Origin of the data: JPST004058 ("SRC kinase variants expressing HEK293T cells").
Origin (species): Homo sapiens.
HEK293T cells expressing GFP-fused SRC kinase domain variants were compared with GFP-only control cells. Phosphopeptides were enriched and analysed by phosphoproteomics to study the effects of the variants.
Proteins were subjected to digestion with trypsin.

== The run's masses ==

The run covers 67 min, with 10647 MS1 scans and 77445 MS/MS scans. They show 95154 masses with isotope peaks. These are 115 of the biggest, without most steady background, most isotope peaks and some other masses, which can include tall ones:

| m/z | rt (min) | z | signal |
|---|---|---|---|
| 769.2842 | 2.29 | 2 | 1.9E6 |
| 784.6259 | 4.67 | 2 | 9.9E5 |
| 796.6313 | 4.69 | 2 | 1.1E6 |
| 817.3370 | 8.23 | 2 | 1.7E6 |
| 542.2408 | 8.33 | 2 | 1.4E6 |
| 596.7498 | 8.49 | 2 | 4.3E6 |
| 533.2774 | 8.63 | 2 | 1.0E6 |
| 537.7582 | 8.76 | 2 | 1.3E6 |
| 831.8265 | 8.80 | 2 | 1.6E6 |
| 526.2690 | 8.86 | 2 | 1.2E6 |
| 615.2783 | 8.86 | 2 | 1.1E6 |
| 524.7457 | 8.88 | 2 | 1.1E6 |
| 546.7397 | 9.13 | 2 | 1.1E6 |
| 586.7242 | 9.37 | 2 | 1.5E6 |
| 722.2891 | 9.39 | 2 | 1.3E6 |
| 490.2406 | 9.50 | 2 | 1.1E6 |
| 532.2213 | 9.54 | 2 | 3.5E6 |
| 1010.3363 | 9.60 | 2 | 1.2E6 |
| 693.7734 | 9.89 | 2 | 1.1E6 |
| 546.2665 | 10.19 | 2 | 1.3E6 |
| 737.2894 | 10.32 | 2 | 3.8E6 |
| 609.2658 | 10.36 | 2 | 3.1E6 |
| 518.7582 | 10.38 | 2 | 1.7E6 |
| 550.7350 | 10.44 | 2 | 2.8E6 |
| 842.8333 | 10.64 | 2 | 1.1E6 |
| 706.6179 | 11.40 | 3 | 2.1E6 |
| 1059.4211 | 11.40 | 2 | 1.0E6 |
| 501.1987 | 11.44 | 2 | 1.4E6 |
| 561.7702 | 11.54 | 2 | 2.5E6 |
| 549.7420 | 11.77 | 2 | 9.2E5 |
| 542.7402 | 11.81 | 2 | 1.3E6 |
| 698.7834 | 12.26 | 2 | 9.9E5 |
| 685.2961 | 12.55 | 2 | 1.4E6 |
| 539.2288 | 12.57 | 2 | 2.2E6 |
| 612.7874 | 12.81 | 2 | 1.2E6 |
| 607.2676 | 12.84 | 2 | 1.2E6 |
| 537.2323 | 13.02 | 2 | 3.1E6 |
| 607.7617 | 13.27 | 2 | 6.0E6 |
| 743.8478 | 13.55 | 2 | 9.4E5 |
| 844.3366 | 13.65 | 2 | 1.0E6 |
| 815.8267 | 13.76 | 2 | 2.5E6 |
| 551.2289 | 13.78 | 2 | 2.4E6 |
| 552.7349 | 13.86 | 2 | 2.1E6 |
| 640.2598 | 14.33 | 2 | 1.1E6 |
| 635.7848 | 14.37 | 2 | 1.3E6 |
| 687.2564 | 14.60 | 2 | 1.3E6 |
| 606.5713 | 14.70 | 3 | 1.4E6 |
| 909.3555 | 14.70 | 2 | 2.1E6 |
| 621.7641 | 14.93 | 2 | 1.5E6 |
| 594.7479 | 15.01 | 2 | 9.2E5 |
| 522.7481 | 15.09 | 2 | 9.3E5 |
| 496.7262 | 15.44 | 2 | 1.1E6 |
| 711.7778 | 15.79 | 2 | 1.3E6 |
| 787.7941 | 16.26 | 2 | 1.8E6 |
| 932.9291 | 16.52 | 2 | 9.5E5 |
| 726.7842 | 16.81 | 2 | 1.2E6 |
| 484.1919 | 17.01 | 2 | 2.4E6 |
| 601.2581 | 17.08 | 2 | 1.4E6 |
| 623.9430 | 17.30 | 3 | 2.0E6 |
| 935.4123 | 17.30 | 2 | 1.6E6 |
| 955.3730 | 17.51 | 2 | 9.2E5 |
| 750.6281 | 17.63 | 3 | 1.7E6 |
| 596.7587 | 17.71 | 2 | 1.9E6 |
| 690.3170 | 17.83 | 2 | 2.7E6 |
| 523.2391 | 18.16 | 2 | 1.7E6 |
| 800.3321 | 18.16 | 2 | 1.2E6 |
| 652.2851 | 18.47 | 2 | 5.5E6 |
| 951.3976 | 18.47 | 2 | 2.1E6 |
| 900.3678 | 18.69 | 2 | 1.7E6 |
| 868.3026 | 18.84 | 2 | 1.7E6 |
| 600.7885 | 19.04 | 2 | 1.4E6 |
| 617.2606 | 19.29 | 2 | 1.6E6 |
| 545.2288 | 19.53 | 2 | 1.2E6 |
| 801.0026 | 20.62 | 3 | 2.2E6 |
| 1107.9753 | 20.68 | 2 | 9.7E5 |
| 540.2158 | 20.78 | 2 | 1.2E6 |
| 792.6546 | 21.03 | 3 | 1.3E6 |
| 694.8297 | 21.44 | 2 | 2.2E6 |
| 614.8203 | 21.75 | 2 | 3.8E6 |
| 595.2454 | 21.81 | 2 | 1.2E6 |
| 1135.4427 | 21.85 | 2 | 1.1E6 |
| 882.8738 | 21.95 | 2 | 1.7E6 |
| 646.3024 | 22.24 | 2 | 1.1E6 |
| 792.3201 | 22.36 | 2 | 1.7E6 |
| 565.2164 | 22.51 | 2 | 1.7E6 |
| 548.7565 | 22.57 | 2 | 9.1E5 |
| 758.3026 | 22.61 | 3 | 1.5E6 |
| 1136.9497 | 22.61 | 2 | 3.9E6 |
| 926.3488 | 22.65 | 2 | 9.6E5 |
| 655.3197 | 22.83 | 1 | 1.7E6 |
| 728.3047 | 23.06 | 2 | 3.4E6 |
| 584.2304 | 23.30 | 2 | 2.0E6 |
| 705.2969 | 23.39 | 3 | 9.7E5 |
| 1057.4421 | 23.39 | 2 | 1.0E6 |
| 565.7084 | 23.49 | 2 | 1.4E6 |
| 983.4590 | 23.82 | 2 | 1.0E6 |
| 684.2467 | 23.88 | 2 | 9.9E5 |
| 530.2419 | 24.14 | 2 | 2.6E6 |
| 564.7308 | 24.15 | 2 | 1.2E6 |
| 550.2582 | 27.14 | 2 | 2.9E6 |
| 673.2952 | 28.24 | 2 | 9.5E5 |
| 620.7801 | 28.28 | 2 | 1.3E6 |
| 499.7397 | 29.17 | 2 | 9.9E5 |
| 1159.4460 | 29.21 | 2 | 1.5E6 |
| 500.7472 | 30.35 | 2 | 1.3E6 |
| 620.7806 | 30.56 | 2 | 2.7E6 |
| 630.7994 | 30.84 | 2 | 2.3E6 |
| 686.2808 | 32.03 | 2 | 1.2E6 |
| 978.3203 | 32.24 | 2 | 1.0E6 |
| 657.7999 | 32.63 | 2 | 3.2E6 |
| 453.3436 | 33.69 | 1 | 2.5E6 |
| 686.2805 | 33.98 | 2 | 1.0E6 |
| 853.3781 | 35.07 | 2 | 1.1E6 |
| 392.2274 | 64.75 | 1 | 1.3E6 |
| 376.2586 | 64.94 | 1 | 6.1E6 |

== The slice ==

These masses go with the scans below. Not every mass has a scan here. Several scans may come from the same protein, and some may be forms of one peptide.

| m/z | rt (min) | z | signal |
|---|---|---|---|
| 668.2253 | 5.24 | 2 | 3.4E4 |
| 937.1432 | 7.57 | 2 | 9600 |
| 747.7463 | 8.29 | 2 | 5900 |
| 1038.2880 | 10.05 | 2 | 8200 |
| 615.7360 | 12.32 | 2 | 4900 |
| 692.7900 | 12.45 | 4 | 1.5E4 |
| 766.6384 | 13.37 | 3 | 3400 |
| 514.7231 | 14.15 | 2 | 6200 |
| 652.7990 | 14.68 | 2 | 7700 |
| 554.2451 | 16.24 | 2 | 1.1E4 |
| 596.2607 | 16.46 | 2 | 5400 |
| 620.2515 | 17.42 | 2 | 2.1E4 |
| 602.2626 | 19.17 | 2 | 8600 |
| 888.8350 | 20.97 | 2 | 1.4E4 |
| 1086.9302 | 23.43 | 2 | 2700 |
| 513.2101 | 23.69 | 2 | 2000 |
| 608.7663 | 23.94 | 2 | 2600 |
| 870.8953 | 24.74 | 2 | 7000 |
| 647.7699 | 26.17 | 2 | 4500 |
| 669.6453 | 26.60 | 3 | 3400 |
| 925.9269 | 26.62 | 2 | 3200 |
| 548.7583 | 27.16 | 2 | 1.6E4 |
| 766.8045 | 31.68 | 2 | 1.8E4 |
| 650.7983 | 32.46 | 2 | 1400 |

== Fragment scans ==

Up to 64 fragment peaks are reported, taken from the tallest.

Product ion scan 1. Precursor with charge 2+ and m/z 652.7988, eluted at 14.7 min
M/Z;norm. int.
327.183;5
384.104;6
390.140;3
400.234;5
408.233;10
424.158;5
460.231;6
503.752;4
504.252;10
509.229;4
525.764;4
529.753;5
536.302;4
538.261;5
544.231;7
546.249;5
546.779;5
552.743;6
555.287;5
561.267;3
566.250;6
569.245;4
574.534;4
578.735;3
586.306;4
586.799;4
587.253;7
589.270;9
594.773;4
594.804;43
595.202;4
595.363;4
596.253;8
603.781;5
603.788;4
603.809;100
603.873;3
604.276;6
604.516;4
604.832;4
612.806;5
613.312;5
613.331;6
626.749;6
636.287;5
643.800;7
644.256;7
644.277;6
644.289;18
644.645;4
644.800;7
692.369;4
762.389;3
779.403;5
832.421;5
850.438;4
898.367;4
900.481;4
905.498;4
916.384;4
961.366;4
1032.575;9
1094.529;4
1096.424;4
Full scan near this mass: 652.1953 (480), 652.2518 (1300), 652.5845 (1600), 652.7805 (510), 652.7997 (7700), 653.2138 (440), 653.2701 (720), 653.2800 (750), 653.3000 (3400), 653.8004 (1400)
Possible peptides:
1) LSSS[Phospho]ASREPYK (90%)
2) LSS[Phospho]SASREPYK (5%)
Same sequence; the site is what is uncertain.
Peak assignments (top candidate):
* 460.231 = y8-98^2
* 503.752 = y9-98^2
* 509.229 = y8^2
* 544.231 = y9-17^2
* 552.743 = y9^2
* 587.253 = y10-18^2
* 595.202 = b6-18
* 596.253 = y10^2
* 603.809 = p-98^2
* 643.800 = p-18^2
* 644.289 = p-17^2
* 692.369 = y5
* 762.389 = y6-17
* 779.403 = y6
* 832.421 = y7-18
* 850.438 = y7
* 898.367 = b8

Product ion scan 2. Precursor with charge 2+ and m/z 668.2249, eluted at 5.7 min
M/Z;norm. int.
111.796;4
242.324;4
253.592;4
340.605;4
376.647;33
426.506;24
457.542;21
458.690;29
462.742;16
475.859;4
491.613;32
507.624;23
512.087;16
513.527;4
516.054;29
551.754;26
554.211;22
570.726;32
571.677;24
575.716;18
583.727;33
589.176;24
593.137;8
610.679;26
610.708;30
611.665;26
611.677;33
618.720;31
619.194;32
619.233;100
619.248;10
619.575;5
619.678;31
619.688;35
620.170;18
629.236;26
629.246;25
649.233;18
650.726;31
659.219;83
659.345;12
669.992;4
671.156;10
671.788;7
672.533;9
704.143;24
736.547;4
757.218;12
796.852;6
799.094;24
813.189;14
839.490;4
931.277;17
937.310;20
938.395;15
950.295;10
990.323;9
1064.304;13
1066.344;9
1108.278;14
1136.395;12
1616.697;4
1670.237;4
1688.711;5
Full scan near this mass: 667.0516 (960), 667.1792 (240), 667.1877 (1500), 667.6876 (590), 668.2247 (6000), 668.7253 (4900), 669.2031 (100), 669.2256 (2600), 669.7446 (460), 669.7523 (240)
Possible peptides:
1) DRDGY[Phospho]SY[Phospho]GSR (70%)
2) DRDGY[Phospho]SYGS[Phospho]R (20%)
Same sequence; the site is what is uncertain.
Peak assignments (top candidate):
* 610.708 = y9^2
* 619.233 = p-98^2
* 649.233 = y5
* 659.219 = p-18^2
* 757.218 = b6-17
* 931.277 = y7-18
* 1064.304 = y8

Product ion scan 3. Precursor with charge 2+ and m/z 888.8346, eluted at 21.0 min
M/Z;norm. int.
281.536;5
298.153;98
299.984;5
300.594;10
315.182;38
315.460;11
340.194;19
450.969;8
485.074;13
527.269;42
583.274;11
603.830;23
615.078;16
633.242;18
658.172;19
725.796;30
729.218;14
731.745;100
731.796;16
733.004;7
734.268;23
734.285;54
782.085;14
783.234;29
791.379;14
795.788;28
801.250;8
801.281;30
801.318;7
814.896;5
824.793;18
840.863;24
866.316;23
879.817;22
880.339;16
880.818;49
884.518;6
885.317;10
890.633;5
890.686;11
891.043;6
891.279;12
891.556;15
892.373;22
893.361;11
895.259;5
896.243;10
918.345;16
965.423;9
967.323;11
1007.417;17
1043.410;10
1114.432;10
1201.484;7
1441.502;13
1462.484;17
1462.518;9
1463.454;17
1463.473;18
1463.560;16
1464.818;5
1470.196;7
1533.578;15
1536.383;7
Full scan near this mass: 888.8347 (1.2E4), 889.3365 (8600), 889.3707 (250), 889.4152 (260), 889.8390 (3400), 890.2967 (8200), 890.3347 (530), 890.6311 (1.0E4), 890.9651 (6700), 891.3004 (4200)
Possible peptides:
1) WKPDY[Phospho]DSAASEY[Phospho]GK (65%)
2) WKPDY[Phospho]DS[Phospho]AASEYGK (15%)
3) WKPDY[Phospho]DSAAS[Phospho]EYGK (10%)
Same sequence; the site is what is uncertain.
Peak assignments (top candidate):
* 298.153 = b2-17
* 315.182 = b2
* 527.269 = b4
* 658.172 = int(PDY[Phospho]DS)
* 729.218 = int(PDY[Phospho]DSA)
* 731.745 = y12^2
* 734.268 = y6
* 795.788 = y13^2
* 879.817 = p-18^2
* 885.317 = b6
* 1114.432 = b9
* 1462.484 = y12

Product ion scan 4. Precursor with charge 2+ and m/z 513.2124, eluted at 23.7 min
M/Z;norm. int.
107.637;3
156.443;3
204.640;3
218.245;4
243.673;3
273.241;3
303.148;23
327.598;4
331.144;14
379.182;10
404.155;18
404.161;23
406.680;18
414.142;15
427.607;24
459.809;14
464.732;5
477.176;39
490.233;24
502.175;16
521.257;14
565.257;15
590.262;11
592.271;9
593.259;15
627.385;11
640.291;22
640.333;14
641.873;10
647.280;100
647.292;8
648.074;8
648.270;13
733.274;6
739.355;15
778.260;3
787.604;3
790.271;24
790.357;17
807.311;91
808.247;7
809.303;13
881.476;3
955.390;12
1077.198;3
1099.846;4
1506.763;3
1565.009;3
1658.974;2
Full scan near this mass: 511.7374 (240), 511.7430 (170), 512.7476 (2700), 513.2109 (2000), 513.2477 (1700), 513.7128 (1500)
Possible peptides:
1) AFC[Carbamidomethyl]GIY[Phospho]SK (99%)
Peak assignments:
* 331.144 = int(C[Carbamidomethyl]GI)
* 404.161 = y6^2
* 414.142 = int(GIY[Phospho])
* 477.176 = y3
* 590.262 = y4
* 647.280 = y5
* 807.311 = y6

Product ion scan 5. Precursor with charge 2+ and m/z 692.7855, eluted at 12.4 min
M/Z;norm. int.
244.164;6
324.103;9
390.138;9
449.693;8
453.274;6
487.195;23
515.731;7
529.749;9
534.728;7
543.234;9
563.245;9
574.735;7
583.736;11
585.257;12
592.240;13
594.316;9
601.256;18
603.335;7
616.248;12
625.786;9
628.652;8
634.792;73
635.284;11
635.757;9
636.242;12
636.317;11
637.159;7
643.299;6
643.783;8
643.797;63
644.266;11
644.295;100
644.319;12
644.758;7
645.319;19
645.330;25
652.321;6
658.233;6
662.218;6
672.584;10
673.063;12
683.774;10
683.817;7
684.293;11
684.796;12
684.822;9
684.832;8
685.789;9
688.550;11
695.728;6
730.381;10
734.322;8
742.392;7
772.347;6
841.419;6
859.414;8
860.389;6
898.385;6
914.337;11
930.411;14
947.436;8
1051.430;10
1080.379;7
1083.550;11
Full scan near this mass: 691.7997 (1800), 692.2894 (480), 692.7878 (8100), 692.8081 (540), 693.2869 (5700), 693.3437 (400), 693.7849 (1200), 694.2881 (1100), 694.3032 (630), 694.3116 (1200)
Compared with scan 1, the neutral mass is about 79.97 Da heavier. Shared peaks include that scan's b8. Shifted by that mass, divided by the ion's charge: that scan's y5 to 772.347, y7 to 930.411, y10^2 to 636.242.
Possible peptides:
1) LSSS[Phospho]ASREPY[Phospho]K (50%)
2) LS[Phospho]SSASREPY[Phospho]K (30%)
3) LSS[Phospho]SASREPY[Phospho]K (10%)
Same sequence; the site is what is uncertain.
Peak assignments (top candidate):
* 390.138 = y2
* 449.693 = b8^2
* 487.195 = y3
* 616.248 = y4
* 636.242 = y10^2
* 643.797 = p-98^2
* 644.295 = p-98^2 13C
* 683.774 = p-18^2
* 772.347 = y5
* 898.385 = b8
* 930.411 = y7
* 1080.379 = y8-17

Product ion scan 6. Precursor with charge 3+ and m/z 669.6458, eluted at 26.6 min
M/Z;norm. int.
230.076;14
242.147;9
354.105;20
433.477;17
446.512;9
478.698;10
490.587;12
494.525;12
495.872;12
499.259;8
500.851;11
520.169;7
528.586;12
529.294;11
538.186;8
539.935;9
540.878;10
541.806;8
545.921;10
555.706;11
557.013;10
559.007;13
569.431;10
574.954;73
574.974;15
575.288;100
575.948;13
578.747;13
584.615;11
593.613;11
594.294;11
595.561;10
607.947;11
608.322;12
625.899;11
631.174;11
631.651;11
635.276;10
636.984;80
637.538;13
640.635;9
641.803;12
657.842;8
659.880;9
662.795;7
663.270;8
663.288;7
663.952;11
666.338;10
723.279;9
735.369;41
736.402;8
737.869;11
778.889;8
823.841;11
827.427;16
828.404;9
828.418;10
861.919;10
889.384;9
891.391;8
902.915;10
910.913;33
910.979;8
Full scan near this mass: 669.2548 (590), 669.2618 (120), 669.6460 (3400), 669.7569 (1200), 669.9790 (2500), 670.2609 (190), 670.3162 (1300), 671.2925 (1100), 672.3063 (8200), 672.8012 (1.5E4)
Possible peptides:
1) SVS[Phospho]PSPSVLSEGRDEPQR (60%)
Peak assignments:
* 354.105 = b3
* 538.186 = b5
* 636.984 = p-98^3
* 640.635 = y17^3
* 735.369 = y13^2
* 778.889 = y14^2
* 827.427 = y15^2
* 861.919 = y16-98^2
* 910.913 = y16^2

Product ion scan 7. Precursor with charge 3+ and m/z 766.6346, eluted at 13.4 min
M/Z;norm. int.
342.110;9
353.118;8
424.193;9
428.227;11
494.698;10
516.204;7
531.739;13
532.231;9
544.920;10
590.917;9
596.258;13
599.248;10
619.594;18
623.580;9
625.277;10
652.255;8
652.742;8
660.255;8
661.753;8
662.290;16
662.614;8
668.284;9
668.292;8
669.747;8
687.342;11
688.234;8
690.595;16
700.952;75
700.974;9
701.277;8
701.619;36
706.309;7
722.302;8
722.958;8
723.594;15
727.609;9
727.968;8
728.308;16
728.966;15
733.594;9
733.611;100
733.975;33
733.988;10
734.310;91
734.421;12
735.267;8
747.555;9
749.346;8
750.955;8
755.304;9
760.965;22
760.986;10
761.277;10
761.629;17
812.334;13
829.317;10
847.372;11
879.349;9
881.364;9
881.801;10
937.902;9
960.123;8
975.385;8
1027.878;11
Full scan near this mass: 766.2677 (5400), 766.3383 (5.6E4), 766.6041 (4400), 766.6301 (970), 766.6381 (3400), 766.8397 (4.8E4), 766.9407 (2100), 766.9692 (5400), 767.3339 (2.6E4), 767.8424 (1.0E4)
Possible peptides:
1) SGAAHLC[Carbamidomethyl]DS[Phospho]QETNC[Carbamidomethyl]STAGHSK (85%)
Peak assignments:
* 424.193 = b5
* 428.227 = y4
* 531.739 = y10^2
* 596.258 = y11^2
* 687.342 = y7
* 733.975 = p-98^3
* 735.267 = y13-17^2
* 760.965 = p-17^3
* 812.334 = b8
* 847.372 = y8
* 881.364 = b9-98

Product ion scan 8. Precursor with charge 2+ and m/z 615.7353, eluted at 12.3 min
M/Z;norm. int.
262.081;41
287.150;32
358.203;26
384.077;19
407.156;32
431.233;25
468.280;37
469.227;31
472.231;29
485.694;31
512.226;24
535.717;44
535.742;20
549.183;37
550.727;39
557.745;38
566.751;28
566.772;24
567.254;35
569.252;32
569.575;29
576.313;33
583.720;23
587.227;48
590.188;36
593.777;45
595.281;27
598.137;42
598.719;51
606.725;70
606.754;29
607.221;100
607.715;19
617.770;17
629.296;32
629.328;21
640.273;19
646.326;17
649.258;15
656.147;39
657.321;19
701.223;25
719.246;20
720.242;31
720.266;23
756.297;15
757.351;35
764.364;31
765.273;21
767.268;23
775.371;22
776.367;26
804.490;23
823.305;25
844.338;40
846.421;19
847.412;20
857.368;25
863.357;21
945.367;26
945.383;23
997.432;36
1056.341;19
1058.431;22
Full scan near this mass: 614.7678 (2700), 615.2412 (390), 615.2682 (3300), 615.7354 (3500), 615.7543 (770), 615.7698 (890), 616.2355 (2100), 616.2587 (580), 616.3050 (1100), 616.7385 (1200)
Possible peptides:
1) C[Carbamidomethyl]TLHEDY[Phospho]GR (99%)
Peak assignments:
* 262.081 = b2
* 512.226 = b4
* 535.717 = y8^2
* 566.751 = p-98^2
* 567.254 = p-98^2 13C
* 590.188 = y4
* 606.725 = p-18^2
* 607.221 = p-17^2
* 701.223 = y5-18
* 719.246 = y5
* 756.297 = b6
* 1056.341 = b8

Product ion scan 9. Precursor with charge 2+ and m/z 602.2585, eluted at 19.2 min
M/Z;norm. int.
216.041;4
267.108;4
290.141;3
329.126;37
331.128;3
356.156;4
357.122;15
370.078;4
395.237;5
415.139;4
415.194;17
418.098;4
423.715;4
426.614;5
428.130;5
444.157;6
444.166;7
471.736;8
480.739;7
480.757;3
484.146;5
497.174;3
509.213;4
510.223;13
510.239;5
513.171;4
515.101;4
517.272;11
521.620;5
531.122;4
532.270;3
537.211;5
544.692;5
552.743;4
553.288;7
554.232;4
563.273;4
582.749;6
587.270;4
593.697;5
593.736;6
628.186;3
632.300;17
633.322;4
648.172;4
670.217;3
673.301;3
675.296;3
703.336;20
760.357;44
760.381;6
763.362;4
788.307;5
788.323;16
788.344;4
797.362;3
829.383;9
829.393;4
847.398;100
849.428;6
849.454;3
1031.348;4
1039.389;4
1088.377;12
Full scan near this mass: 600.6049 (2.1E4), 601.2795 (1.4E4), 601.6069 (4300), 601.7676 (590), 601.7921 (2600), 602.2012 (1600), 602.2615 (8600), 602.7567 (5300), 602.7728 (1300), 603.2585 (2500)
Possible peptides:
1) Y[Phospho]LSGADAGVDR (99%)
Peak assignments:
* 216.041 = a1
* 290.141 = y2
* 329.126 = a2
* 357.122 = b2
* 415.194 = y9-18^2
* 444.157 = b3
* 471.736 = y10-18^2
* 480.739 = y10^2
* 517.272 = y5
* 593.736 = p-17^2
* 632.300 = y6
* 703.336 = y7
* 760.357 = y8
* 829.383 = y9-18
* 847.398 = y9

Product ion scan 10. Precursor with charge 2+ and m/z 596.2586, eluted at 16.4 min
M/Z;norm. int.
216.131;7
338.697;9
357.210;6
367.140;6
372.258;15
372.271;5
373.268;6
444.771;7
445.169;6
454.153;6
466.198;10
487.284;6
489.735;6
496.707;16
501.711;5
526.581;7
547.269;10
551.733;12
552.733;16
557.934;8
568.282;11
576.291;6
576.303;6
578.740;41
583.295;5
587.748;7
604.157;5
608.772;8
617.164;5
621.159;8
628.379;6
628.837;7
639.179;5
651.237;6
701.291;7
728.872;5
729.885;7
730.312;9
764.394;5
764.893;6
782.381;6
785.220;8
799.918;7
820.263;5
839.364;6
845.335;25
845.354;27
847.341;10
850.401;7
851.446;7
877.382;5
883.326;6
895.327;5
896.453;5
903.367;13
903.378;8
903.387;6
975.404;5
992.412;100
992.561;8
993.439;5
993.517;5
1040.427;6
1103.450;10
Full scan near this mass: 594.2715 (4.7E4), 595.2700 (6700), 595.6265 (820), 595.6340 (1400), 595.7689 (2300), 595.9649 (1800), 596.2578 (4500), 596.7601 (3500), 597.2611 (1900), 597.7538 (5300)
Possible peptides:
1) AQFDY[Phospho]DPKK (99%)
Peak assignments:
* 372.258 = y3
* 445.169 = b4-17
* 487.284 = y4
* 496.707 = y7^2
* 547.269 = p-98^2
* 551.733 = y8-18^2
* 621.159 = int(FDY[Phospho]D)
* 730.312 = y5
* 845.335 = y6
* 992.412 = y7

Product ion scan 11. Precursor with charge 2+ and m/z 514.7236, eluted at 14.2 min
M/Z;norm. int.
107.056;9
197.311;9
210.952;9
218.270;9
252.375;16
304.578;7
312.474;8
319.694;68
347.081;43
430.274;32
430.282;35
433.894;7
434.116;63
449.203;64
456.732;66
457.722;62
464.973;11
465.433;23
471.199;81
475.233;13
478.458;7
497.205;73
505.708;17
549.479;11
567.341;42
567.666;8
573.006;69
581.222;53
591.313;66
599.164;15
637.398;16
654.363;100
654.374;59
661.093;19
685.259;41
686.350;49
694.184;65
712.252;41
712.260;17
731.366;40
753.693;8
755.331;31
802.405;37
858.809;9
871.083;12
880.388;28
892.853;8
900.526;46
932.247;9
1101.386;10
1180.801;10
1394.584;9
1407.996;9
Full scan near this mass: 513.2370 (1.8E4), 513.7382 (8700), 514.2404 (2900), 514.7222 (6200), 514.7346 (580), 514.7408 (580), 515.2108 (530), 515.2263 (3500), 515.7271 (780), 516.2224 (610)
Possible peptides:
1) MY[Phospho]SHIAAR (99%)
Peak assignments:
* 347.081 = a2
* 430.274 = y4
* 434.116 = a3
* 449.203 = y7^2
* 505.708 = p-18^2
* 567.341 = y5
* 599.164 = b4
* 654.363 = y6
* 712.252 = b5
* 880.388 = y7-17

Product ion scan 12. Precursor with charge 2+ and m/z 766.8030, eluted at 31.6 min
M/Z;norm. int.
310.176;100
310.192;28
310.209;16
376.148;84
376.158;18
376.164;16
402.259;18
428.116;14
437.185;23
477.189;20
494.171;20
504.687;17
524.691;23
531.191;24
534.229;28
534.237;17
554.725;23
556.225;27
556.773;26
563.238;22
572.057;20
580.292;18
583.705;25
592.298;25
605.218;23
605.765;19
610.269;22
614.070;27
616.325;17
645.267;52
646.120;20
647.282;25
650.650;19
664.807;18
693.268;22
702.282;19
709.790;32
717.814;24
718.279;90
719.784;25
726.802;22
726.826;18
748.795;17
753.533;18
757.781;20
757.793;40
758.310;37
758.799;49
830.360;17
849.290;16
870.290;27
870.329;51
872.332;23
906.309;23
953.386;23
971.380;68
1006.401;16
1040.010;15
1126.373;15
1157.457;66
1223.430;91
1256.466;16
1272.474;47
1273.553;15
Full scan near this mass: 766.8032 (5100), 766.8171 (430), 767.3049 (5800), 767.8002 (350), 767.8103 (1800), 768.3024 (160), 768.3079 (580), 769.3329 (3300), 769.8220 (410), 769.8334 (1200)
Possible peptides:
1) PYDWTY[Phospho]TTDYK (99%)
Peak assignments:
* 310.176 = y2
* 376.148 = b3
* 477.189 = y7-18^2
* 610.269 = y5-17
* 645.267 = b5-18
* 717.814 = p-98^2
* 718.279 = y10^2
* 757.793 = p-18^2
* 870.329 = y6
* 906.309 = b6
* 971.380 = y7
* 1157.457 = y8
* 1223.430 = b9
* 1272.474 = y9

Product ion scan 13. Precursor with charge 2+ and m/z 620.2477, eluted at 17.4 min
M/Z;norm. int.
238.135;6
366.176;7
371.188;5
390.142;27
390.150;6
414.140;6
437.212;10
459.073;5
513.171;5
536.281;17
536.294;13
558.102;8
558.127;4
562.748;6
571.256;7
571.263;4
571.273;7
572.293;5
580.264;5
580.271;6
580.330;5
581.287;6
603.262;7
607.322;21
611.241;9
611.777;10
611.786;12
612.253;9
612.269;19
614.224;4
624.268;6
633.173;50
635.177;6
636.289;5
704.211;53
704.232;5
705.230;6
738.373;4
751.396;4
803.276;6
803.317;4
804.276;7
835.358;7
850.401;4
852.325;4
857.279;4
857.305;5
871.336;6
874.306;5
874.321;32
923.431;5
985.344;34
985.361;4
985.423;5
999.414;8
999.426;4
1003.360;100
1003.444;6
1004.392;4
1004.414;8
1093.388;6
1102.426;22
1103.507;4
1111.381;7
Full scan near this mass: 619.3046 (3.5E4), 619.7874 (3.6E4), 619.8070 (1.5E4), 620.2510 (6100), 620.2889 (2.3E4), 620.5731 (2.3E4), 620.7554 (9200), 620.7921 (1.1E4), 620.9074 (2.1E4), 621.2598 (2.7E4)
Possible peptides:
1) HVEAVAY[Phospho]Y[Phospho]K (99%)
Peak assignments:
* 366.176 = b3
* 390.142 = y2
* 414.140 = int(VAY[Phospho])
* 437.212 = b4
* 536.281 = b5
* 558.102 = int(AY[Phospho]Y[Phospho])
* 571.256 = p-98^2
* 607.322 = b6
* 611.241 = p-18^2
* 633.173 = y3
* 704.211 = y4
* 803.276 = y5
* 857.279 = y6-17
* 874.321 = y6
* 985.344 = y7-18
* 1003.360 = y7
* 1093.388 = b8
* 1102.426 = y8

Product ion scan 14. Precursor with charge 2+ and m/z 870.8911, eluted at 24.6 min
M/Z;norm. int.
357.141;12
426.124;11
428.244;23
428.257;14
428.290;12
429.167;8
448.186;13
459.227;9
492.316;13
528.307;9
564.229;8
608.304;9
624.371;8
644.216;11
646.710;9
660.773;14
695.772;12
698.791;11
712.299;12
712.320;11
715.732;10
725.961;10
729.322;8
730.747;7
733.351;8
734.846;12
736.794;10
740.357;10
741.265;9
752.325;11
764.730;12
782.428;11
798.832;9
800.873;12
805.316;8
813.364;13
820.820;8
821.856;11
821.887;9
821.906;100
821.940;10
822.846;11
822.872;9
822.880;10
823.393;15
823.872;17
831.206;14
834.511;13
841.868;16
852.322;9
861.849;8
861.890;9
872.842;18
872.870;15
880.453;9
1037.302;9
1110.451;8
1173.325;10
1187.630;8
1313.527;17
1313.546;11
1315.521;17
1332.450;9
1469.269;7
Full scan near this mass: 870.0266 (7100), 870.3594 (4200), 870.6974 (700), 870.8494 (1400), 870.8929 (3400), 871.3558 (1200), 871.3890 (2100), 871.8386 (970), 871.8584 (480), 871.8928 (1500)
Possible peptides:
1) SQSRS[Phospho]NS[Phospho]PLPVPPSK (45%)
2) S[Phospho]QSRSNS[Phospho]PLPVPPSK (25%)
3) SQS[Phospho]RSNS[Phospho]PLPVPPSK (10%)
Same sequence; the site is what is uncertain.
Peak assignments (top candidate):
* 428.244 = y4
* 459.227 = b4
* 624.371 = y6
* 821.906 = p-98^2
* 834.511 = y8
* 861.890 = p-18^2
* 1313.527 = b11

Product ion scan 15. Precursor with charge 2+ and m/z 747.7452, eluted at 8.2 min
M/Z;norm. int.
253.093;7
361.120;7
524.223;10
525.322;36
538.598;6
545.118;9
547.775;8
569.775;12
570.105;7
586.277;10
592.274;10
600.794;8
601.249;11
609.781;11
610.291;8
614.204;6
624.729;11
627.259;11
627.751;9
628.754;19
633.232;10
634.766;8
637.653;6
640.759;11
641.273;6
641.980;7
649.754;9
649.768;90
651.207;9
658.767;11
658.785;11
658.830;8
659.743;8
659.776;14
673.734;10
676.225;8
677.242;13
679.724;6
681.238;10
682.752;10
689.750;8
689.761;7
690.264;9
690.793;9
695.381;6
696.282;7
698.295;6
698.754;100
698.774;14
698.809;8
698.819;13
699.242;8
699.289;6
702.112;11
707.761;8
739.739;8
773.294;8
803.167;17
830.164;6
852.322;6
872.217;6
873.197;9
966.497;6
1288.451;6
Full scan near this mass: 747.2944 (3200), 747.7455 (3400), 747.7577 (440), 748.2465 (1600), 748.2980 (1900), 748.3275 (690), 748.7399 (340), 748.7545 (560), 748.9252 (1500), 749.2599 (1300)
Possible peptides:
1) HDS[Phospho]S[Phospho]DTS[Phospho]PPRR (30%)
Peak assignments:
* 253.093 = b2
* 525.322 = y4
* 695.381 = y6-98
* 698.754 = p-98^2
* 702.112 = b5
* 803.167 = b6

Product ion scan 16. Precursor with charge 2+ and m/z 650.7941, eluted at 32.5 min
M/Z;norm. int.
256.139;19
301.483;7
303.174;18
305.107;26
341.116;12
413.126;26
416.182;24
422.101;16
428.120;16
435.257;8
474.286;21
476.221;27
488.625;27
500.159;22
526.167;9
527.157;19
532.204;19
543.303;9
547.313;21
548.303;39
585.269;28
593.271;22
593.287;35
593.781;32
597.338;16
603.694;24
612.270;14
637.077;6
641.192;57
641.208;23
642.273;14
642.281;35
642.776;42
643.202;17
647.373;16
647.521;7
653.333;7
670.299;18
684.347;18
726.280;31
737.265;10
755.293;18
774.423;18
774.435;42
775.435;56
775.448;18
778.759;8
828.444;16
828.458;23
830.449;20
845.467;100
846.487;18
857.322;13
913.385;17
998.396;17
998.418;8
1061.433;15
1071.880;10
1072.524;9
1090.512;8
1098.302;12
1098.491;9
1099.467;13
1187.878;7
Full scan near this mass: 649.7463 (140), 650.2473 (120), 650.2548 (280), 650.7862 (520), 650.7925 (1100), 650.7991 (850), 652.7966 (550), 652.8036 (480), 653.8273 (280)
Possible peptides:
1) DPY[Phospho]ANLMLQR (99%)
Peak assignments:
* 303.174 = y2
* 428.120 = a3
* 526.167 = int(PY[Phospho]AN)
* 527.157 = b4
* 547.313 = y4
* 593.271 = y9^2
* 641.192 = b5
* 642.281 = p-17^2
* 642.776 = p-17^2 13C
* 737.265 = b6-17
* 774.435 = y6
* 828.444 = y7-17
* 845.467 = y7
* 998.396 = b8

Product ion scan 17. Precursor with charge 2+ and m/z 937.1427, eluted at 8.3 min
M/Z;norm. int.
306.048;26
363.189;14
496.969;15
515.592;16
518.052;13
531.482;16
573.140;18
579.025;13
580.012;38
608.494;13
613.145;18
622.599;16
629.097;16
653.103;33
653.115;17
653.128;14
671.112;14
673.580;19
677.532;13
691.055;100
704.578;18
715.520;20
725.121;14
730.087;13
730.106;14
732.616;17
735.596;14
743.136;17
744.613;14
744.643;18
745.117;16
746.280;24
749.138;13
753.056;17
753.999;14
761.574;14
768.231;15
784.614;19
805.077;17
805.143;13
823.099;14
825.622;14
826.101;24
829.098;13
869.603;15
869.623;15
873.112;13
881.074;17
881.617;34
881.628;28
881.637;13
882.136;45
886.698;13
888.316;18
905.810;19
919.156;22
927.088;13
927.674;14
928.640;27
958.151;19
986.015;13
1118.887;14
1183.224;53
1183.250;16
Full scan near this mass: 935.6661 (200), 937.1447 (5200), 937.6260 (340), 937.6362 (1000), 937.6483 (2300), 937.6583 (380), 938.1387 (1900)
Possible peptides: not identified

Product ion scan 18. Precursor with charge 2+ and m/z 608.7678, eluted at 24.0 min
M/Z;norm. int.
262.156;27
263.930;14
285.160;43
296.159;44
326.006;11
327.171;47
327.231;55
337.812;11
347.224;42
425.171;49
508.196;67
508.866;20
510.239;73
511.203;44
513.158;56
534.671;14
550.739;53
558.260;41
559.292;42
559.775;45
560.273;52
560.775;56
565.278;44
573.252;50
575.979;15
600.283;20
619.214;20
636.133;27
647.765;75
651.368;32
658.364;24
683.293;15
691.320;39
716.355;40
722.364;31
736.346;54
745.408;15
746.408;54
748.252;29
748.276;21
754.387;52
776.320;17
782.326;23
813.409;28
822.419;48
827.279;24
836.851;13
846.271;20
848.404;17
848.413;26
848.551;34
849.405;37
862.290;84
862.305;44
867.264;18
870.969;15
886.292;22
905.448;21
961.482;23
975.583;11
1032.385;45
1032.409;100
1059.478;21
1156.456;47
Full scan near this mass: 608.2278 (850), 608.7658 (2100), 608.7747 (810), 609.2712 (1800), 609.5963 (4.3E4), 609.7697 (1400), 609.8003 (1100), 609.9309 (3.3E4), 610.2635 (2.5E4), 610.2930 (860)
Possible peptides:
1) ALGLNENDY[Phospho]K (99%)
Peak assignments:
* 508.196 = y8-17^2
* 559.775 = p-98^2
* 560.273 = p-98^2 13C
* 560.775 = p-98^2 13C2
* 573.252 = y9^2
* 619.214 = y4
* 748.252 = y5
* 862.305 = y6
* 1032.409 = y8

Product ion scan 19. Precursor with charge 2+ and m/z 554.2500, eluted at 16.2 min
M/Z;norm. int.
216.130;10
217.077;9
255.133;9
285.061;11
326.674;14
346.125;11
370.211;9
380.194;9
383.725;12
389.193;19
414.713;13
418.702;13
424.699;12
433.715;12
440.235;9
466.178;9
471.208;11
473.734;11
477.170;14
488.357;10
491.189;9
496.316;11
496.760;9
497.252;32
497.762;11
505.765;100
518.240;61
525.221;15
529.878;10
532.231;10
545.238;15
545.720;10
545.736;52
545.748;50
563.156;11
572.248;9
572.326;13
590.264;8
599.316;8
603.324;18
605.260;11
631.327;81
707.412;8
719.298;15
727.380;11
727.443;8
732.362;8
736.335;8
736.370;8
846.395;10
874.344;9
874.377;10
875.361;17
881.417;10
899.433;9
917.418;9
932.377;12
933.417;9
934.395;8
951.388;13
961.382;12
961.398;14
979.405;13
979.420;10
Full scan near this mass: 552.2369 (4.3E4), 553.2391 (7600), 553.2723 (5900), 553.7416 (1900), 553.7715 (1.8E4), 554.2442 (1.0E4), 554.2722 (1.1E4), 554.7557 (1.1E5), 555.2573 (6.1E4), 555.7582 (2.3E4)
Possible peptides:
1) RTMEIY[Phospho]SK (99%)
Peak assignments:
* 389.193 = b3
* 477.170 = y3
* 518.240 = b4
* 545.238 = p-18^2
* 545.736 = p-17^2
* 572.248 = y4-18
* 590.264 = y4
* 603.324 = a5
* 631.327 = b5
* 719.298 = y5
* 874.344 = b6
* 951.388 = y7
* 961.382 = b7

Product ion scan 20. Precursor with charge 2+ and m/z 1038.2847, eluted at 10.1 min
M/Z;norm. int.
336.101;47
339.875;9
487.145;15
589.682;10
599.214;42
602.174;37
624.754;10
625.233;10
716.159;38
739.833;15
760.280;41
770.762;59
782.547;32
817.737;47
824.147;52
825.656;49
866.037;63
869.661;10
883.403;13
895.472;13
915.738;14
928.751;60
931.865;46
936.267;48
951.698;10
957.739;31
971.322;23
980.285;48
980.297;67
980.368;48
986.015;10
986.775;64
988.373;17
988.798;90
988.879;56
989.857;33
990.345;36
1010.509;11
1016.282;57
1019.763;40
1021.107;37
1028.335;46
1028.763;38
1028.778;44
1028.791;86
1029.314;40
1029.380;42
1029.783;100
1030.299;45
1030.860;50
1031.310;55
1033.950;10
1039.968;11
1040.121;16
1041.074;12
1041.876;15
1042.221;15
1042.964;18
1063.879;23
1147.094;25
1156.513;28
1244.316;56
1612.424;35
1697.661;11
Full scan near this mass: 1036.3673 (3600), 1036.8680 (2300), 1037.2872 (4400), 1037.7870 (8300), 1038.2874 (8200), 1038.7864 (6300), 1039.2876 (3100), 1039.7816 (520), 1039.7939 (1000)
Possible peptides: unassigned

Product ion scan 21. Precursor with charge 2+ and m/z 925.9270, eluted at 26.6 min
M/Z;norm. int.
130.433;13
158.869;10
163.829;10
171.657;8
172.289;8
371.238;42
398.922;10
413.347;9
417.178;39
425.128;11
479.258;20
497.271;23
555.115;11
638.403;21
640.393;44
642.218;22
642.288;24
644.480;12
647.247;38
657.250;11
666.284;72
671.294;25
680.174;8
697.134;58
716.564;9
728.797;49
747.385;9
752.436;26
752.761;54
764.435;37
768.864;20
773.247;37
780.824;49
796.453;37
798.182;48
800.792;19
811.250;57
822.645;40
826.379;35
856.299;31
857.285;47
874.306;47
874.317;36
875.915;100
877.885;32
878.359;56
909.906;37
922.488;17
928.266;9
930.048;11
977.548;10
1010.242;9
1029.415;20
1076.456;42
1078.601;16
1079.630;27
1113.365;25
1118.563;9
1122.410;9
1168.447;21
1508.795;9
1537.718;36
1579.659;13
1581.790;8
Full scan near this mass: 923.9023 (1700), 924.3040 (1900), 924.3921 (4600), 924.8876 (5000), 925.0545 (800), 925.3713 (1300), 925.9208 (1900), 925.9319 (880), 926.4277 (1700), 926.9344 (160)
Possible peptides:
1) AQDSY[Phospho]QTPQNPGIVPR (99%)
Peak assignments:
* 371.238 = y3
* 638.403 = y6
* 752.436 = y7
* 768.864 = y13^2
* 773.247 = b6
* 826.379 = y14^2
* 856.299 = b7-18
* 857.285 = b7-17
* 874.306 = b7
* 977.548 = y9
* 1078.601 = y10
* 1579.659 = b14

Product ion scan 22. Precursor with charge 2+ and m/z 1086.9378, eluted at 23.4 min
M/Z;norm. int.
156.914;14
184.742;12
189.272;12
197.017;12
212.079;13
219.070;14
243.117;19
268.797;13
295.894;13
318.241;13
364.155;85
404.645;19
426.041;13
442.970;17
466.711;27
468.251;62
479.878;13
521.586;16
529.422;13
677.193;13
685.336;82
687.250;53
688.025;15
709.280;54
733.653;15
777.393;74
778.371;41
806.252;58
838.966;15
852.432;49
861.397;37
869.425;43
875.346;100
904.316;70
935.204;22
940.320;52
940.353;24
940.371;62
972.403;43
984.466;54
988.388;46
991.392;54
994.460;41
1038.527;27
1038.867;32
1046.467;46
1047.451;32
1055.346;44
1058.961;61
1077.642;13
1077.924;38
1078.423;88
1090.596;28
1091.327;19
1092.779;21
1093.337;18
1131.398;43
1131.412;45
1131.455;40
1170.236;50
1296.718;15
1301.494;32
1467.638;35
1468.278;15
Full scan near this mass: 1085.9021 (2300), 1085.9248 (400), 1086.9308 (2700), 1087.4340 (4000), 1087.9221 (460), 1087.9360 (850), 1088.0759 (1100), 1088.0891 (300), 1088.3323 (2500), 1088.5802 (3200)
Possible peptides: no confident match

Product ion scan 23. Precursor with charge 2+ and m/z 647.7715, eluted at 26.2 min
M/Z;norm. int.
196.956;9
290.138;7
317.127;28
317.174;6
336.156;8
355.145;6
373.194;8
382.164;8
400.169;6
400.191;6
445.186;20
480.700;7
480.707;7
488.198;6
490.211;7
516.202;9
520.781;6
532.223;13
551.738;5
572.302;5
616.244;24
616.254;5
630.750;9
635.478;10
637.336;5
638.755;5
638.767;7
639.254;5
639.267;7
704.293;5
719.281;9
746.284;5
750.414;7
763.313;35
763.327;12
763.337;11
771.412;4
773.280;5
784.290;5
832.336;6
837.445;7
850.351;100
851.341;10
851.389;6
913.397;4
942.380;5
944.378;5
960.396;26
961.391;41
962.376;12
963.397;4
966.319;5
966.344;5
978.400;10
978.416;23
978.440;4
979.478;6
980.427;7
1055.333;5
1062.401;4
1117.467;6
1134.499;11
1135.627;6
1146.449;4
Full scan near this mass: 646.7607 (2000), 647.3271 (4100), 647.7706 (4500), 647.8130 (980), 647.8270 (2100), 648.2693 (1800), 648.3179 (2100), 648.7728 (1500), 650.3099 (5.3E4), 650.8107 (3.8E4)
Possible peptides:
1) C[Carbamidomethyl]GVQSFY[Phospho]TPR (99%)
Peak assignments:
* 317.127 = b3
* 382.164 = y5^2
* 445.186 = b4
* 480.700 = y7-18^2
* 532.223 = b5
* 616.244 = y4
* 638.767 = p-18^2
* 639.254 = p-17^2
* 639.267 = p-18^2 13C
* 746.284 = y5-17
* 763.313 = y5
* 832.336 = y6-18
* 850.351 = y6
* 960.396 = y7-18
* 961.391 = y7-17
* 978.416 = y7
* 1117.467 = y9-17
* 1134.499 = y9

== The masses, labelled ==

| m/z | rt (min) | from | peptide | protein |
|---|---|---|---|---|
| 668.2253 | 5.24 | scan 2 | DRDGY[Phospho]SY[Phospho]GSR (site uncertain) | SRSF6 |
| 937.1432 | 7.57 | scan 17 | unknown | - |
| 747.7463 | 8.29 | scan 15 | HDS[Phospho]S[Phospho]DTS[Phospho]PPRR (only a guess) | BUD13, if the peptide is right |
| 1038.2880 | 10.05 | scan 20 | unknown | - |
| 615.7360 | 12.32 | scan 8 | C[Carbamidomethyl]TLHEDY[Phospho]GR | LZTR1 |
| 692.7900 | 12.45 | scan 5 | LSSS[Phospho]ASREPY[Phospho]K (site uncertain) | YTHDC1 |
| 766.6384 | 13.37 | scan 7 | SGAAHLC[Carbamidomethyl]DS[Phospho]QETNC[Carbamidomethyl]STAGHSK | USP36 |
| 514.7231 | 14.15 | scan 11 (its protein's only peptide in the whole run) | MY[Phospho]SHIAAR | URB2 (rests on one peptide) |
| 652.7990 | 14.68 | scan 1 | LSSS[Phospho]ASREPYK (site uncertain) | YTHDC1 |
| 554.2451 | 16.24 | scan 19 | RTMEIY[Phospho]SK | RFC2 |
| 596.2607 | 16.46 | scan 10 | AQFDY[Phospho]DPKK | MPP1 |
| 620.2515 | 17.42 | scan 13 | HVEAVAY[Phospho]Y[Phospho]K | SGTA |
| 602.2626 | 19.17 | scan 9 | Y[Phospho]LSGADAGVDR | BUD13 |
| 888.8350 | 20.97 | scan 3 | WKPDY[Phospho]DSAASEY[Phospho]GK (site uncertain) | NAPG |
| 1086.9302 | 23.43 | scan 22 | unknown | - |
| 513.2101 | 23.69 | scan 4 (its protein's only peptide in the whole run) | AFC[Carbamidomethyl]GIY[Phospho]SK | DCAF11 (rests on one peptide) |
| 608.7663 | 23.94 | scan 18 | ALGLNENDY[Phospho]K | MYO6 |
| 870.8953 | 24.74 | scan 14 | SQSRS[Phospho]NS[Phospho]PLPVPPSK (only a guess) | SRSF6, if the peptide is right |
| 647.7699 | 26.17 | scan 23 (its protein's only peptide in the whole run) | C[Carbamidomethyl]GVQSFY[Phospho]TPR | CENPV (rests on one peptide) |
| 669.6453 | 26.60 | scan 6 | SVS[Phospho]PSPSVLSEGRDEPQR (uncertain) | CADPS2, if the peptide is right |
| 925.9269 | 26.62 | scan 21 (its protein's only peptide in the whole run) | AQDSY[Phospho]QTPQNPGIVPR | SMG1 (rests on one peptide) |
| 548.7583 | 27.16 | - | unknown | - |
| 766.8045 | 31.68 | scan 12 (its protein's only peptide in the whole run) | PYDWTY[Phospho]TTDYK | TIPRL (rests on one peptide) |
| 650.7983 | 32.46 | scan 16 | DPY[Phospho]ANLMLQR | PATL1 |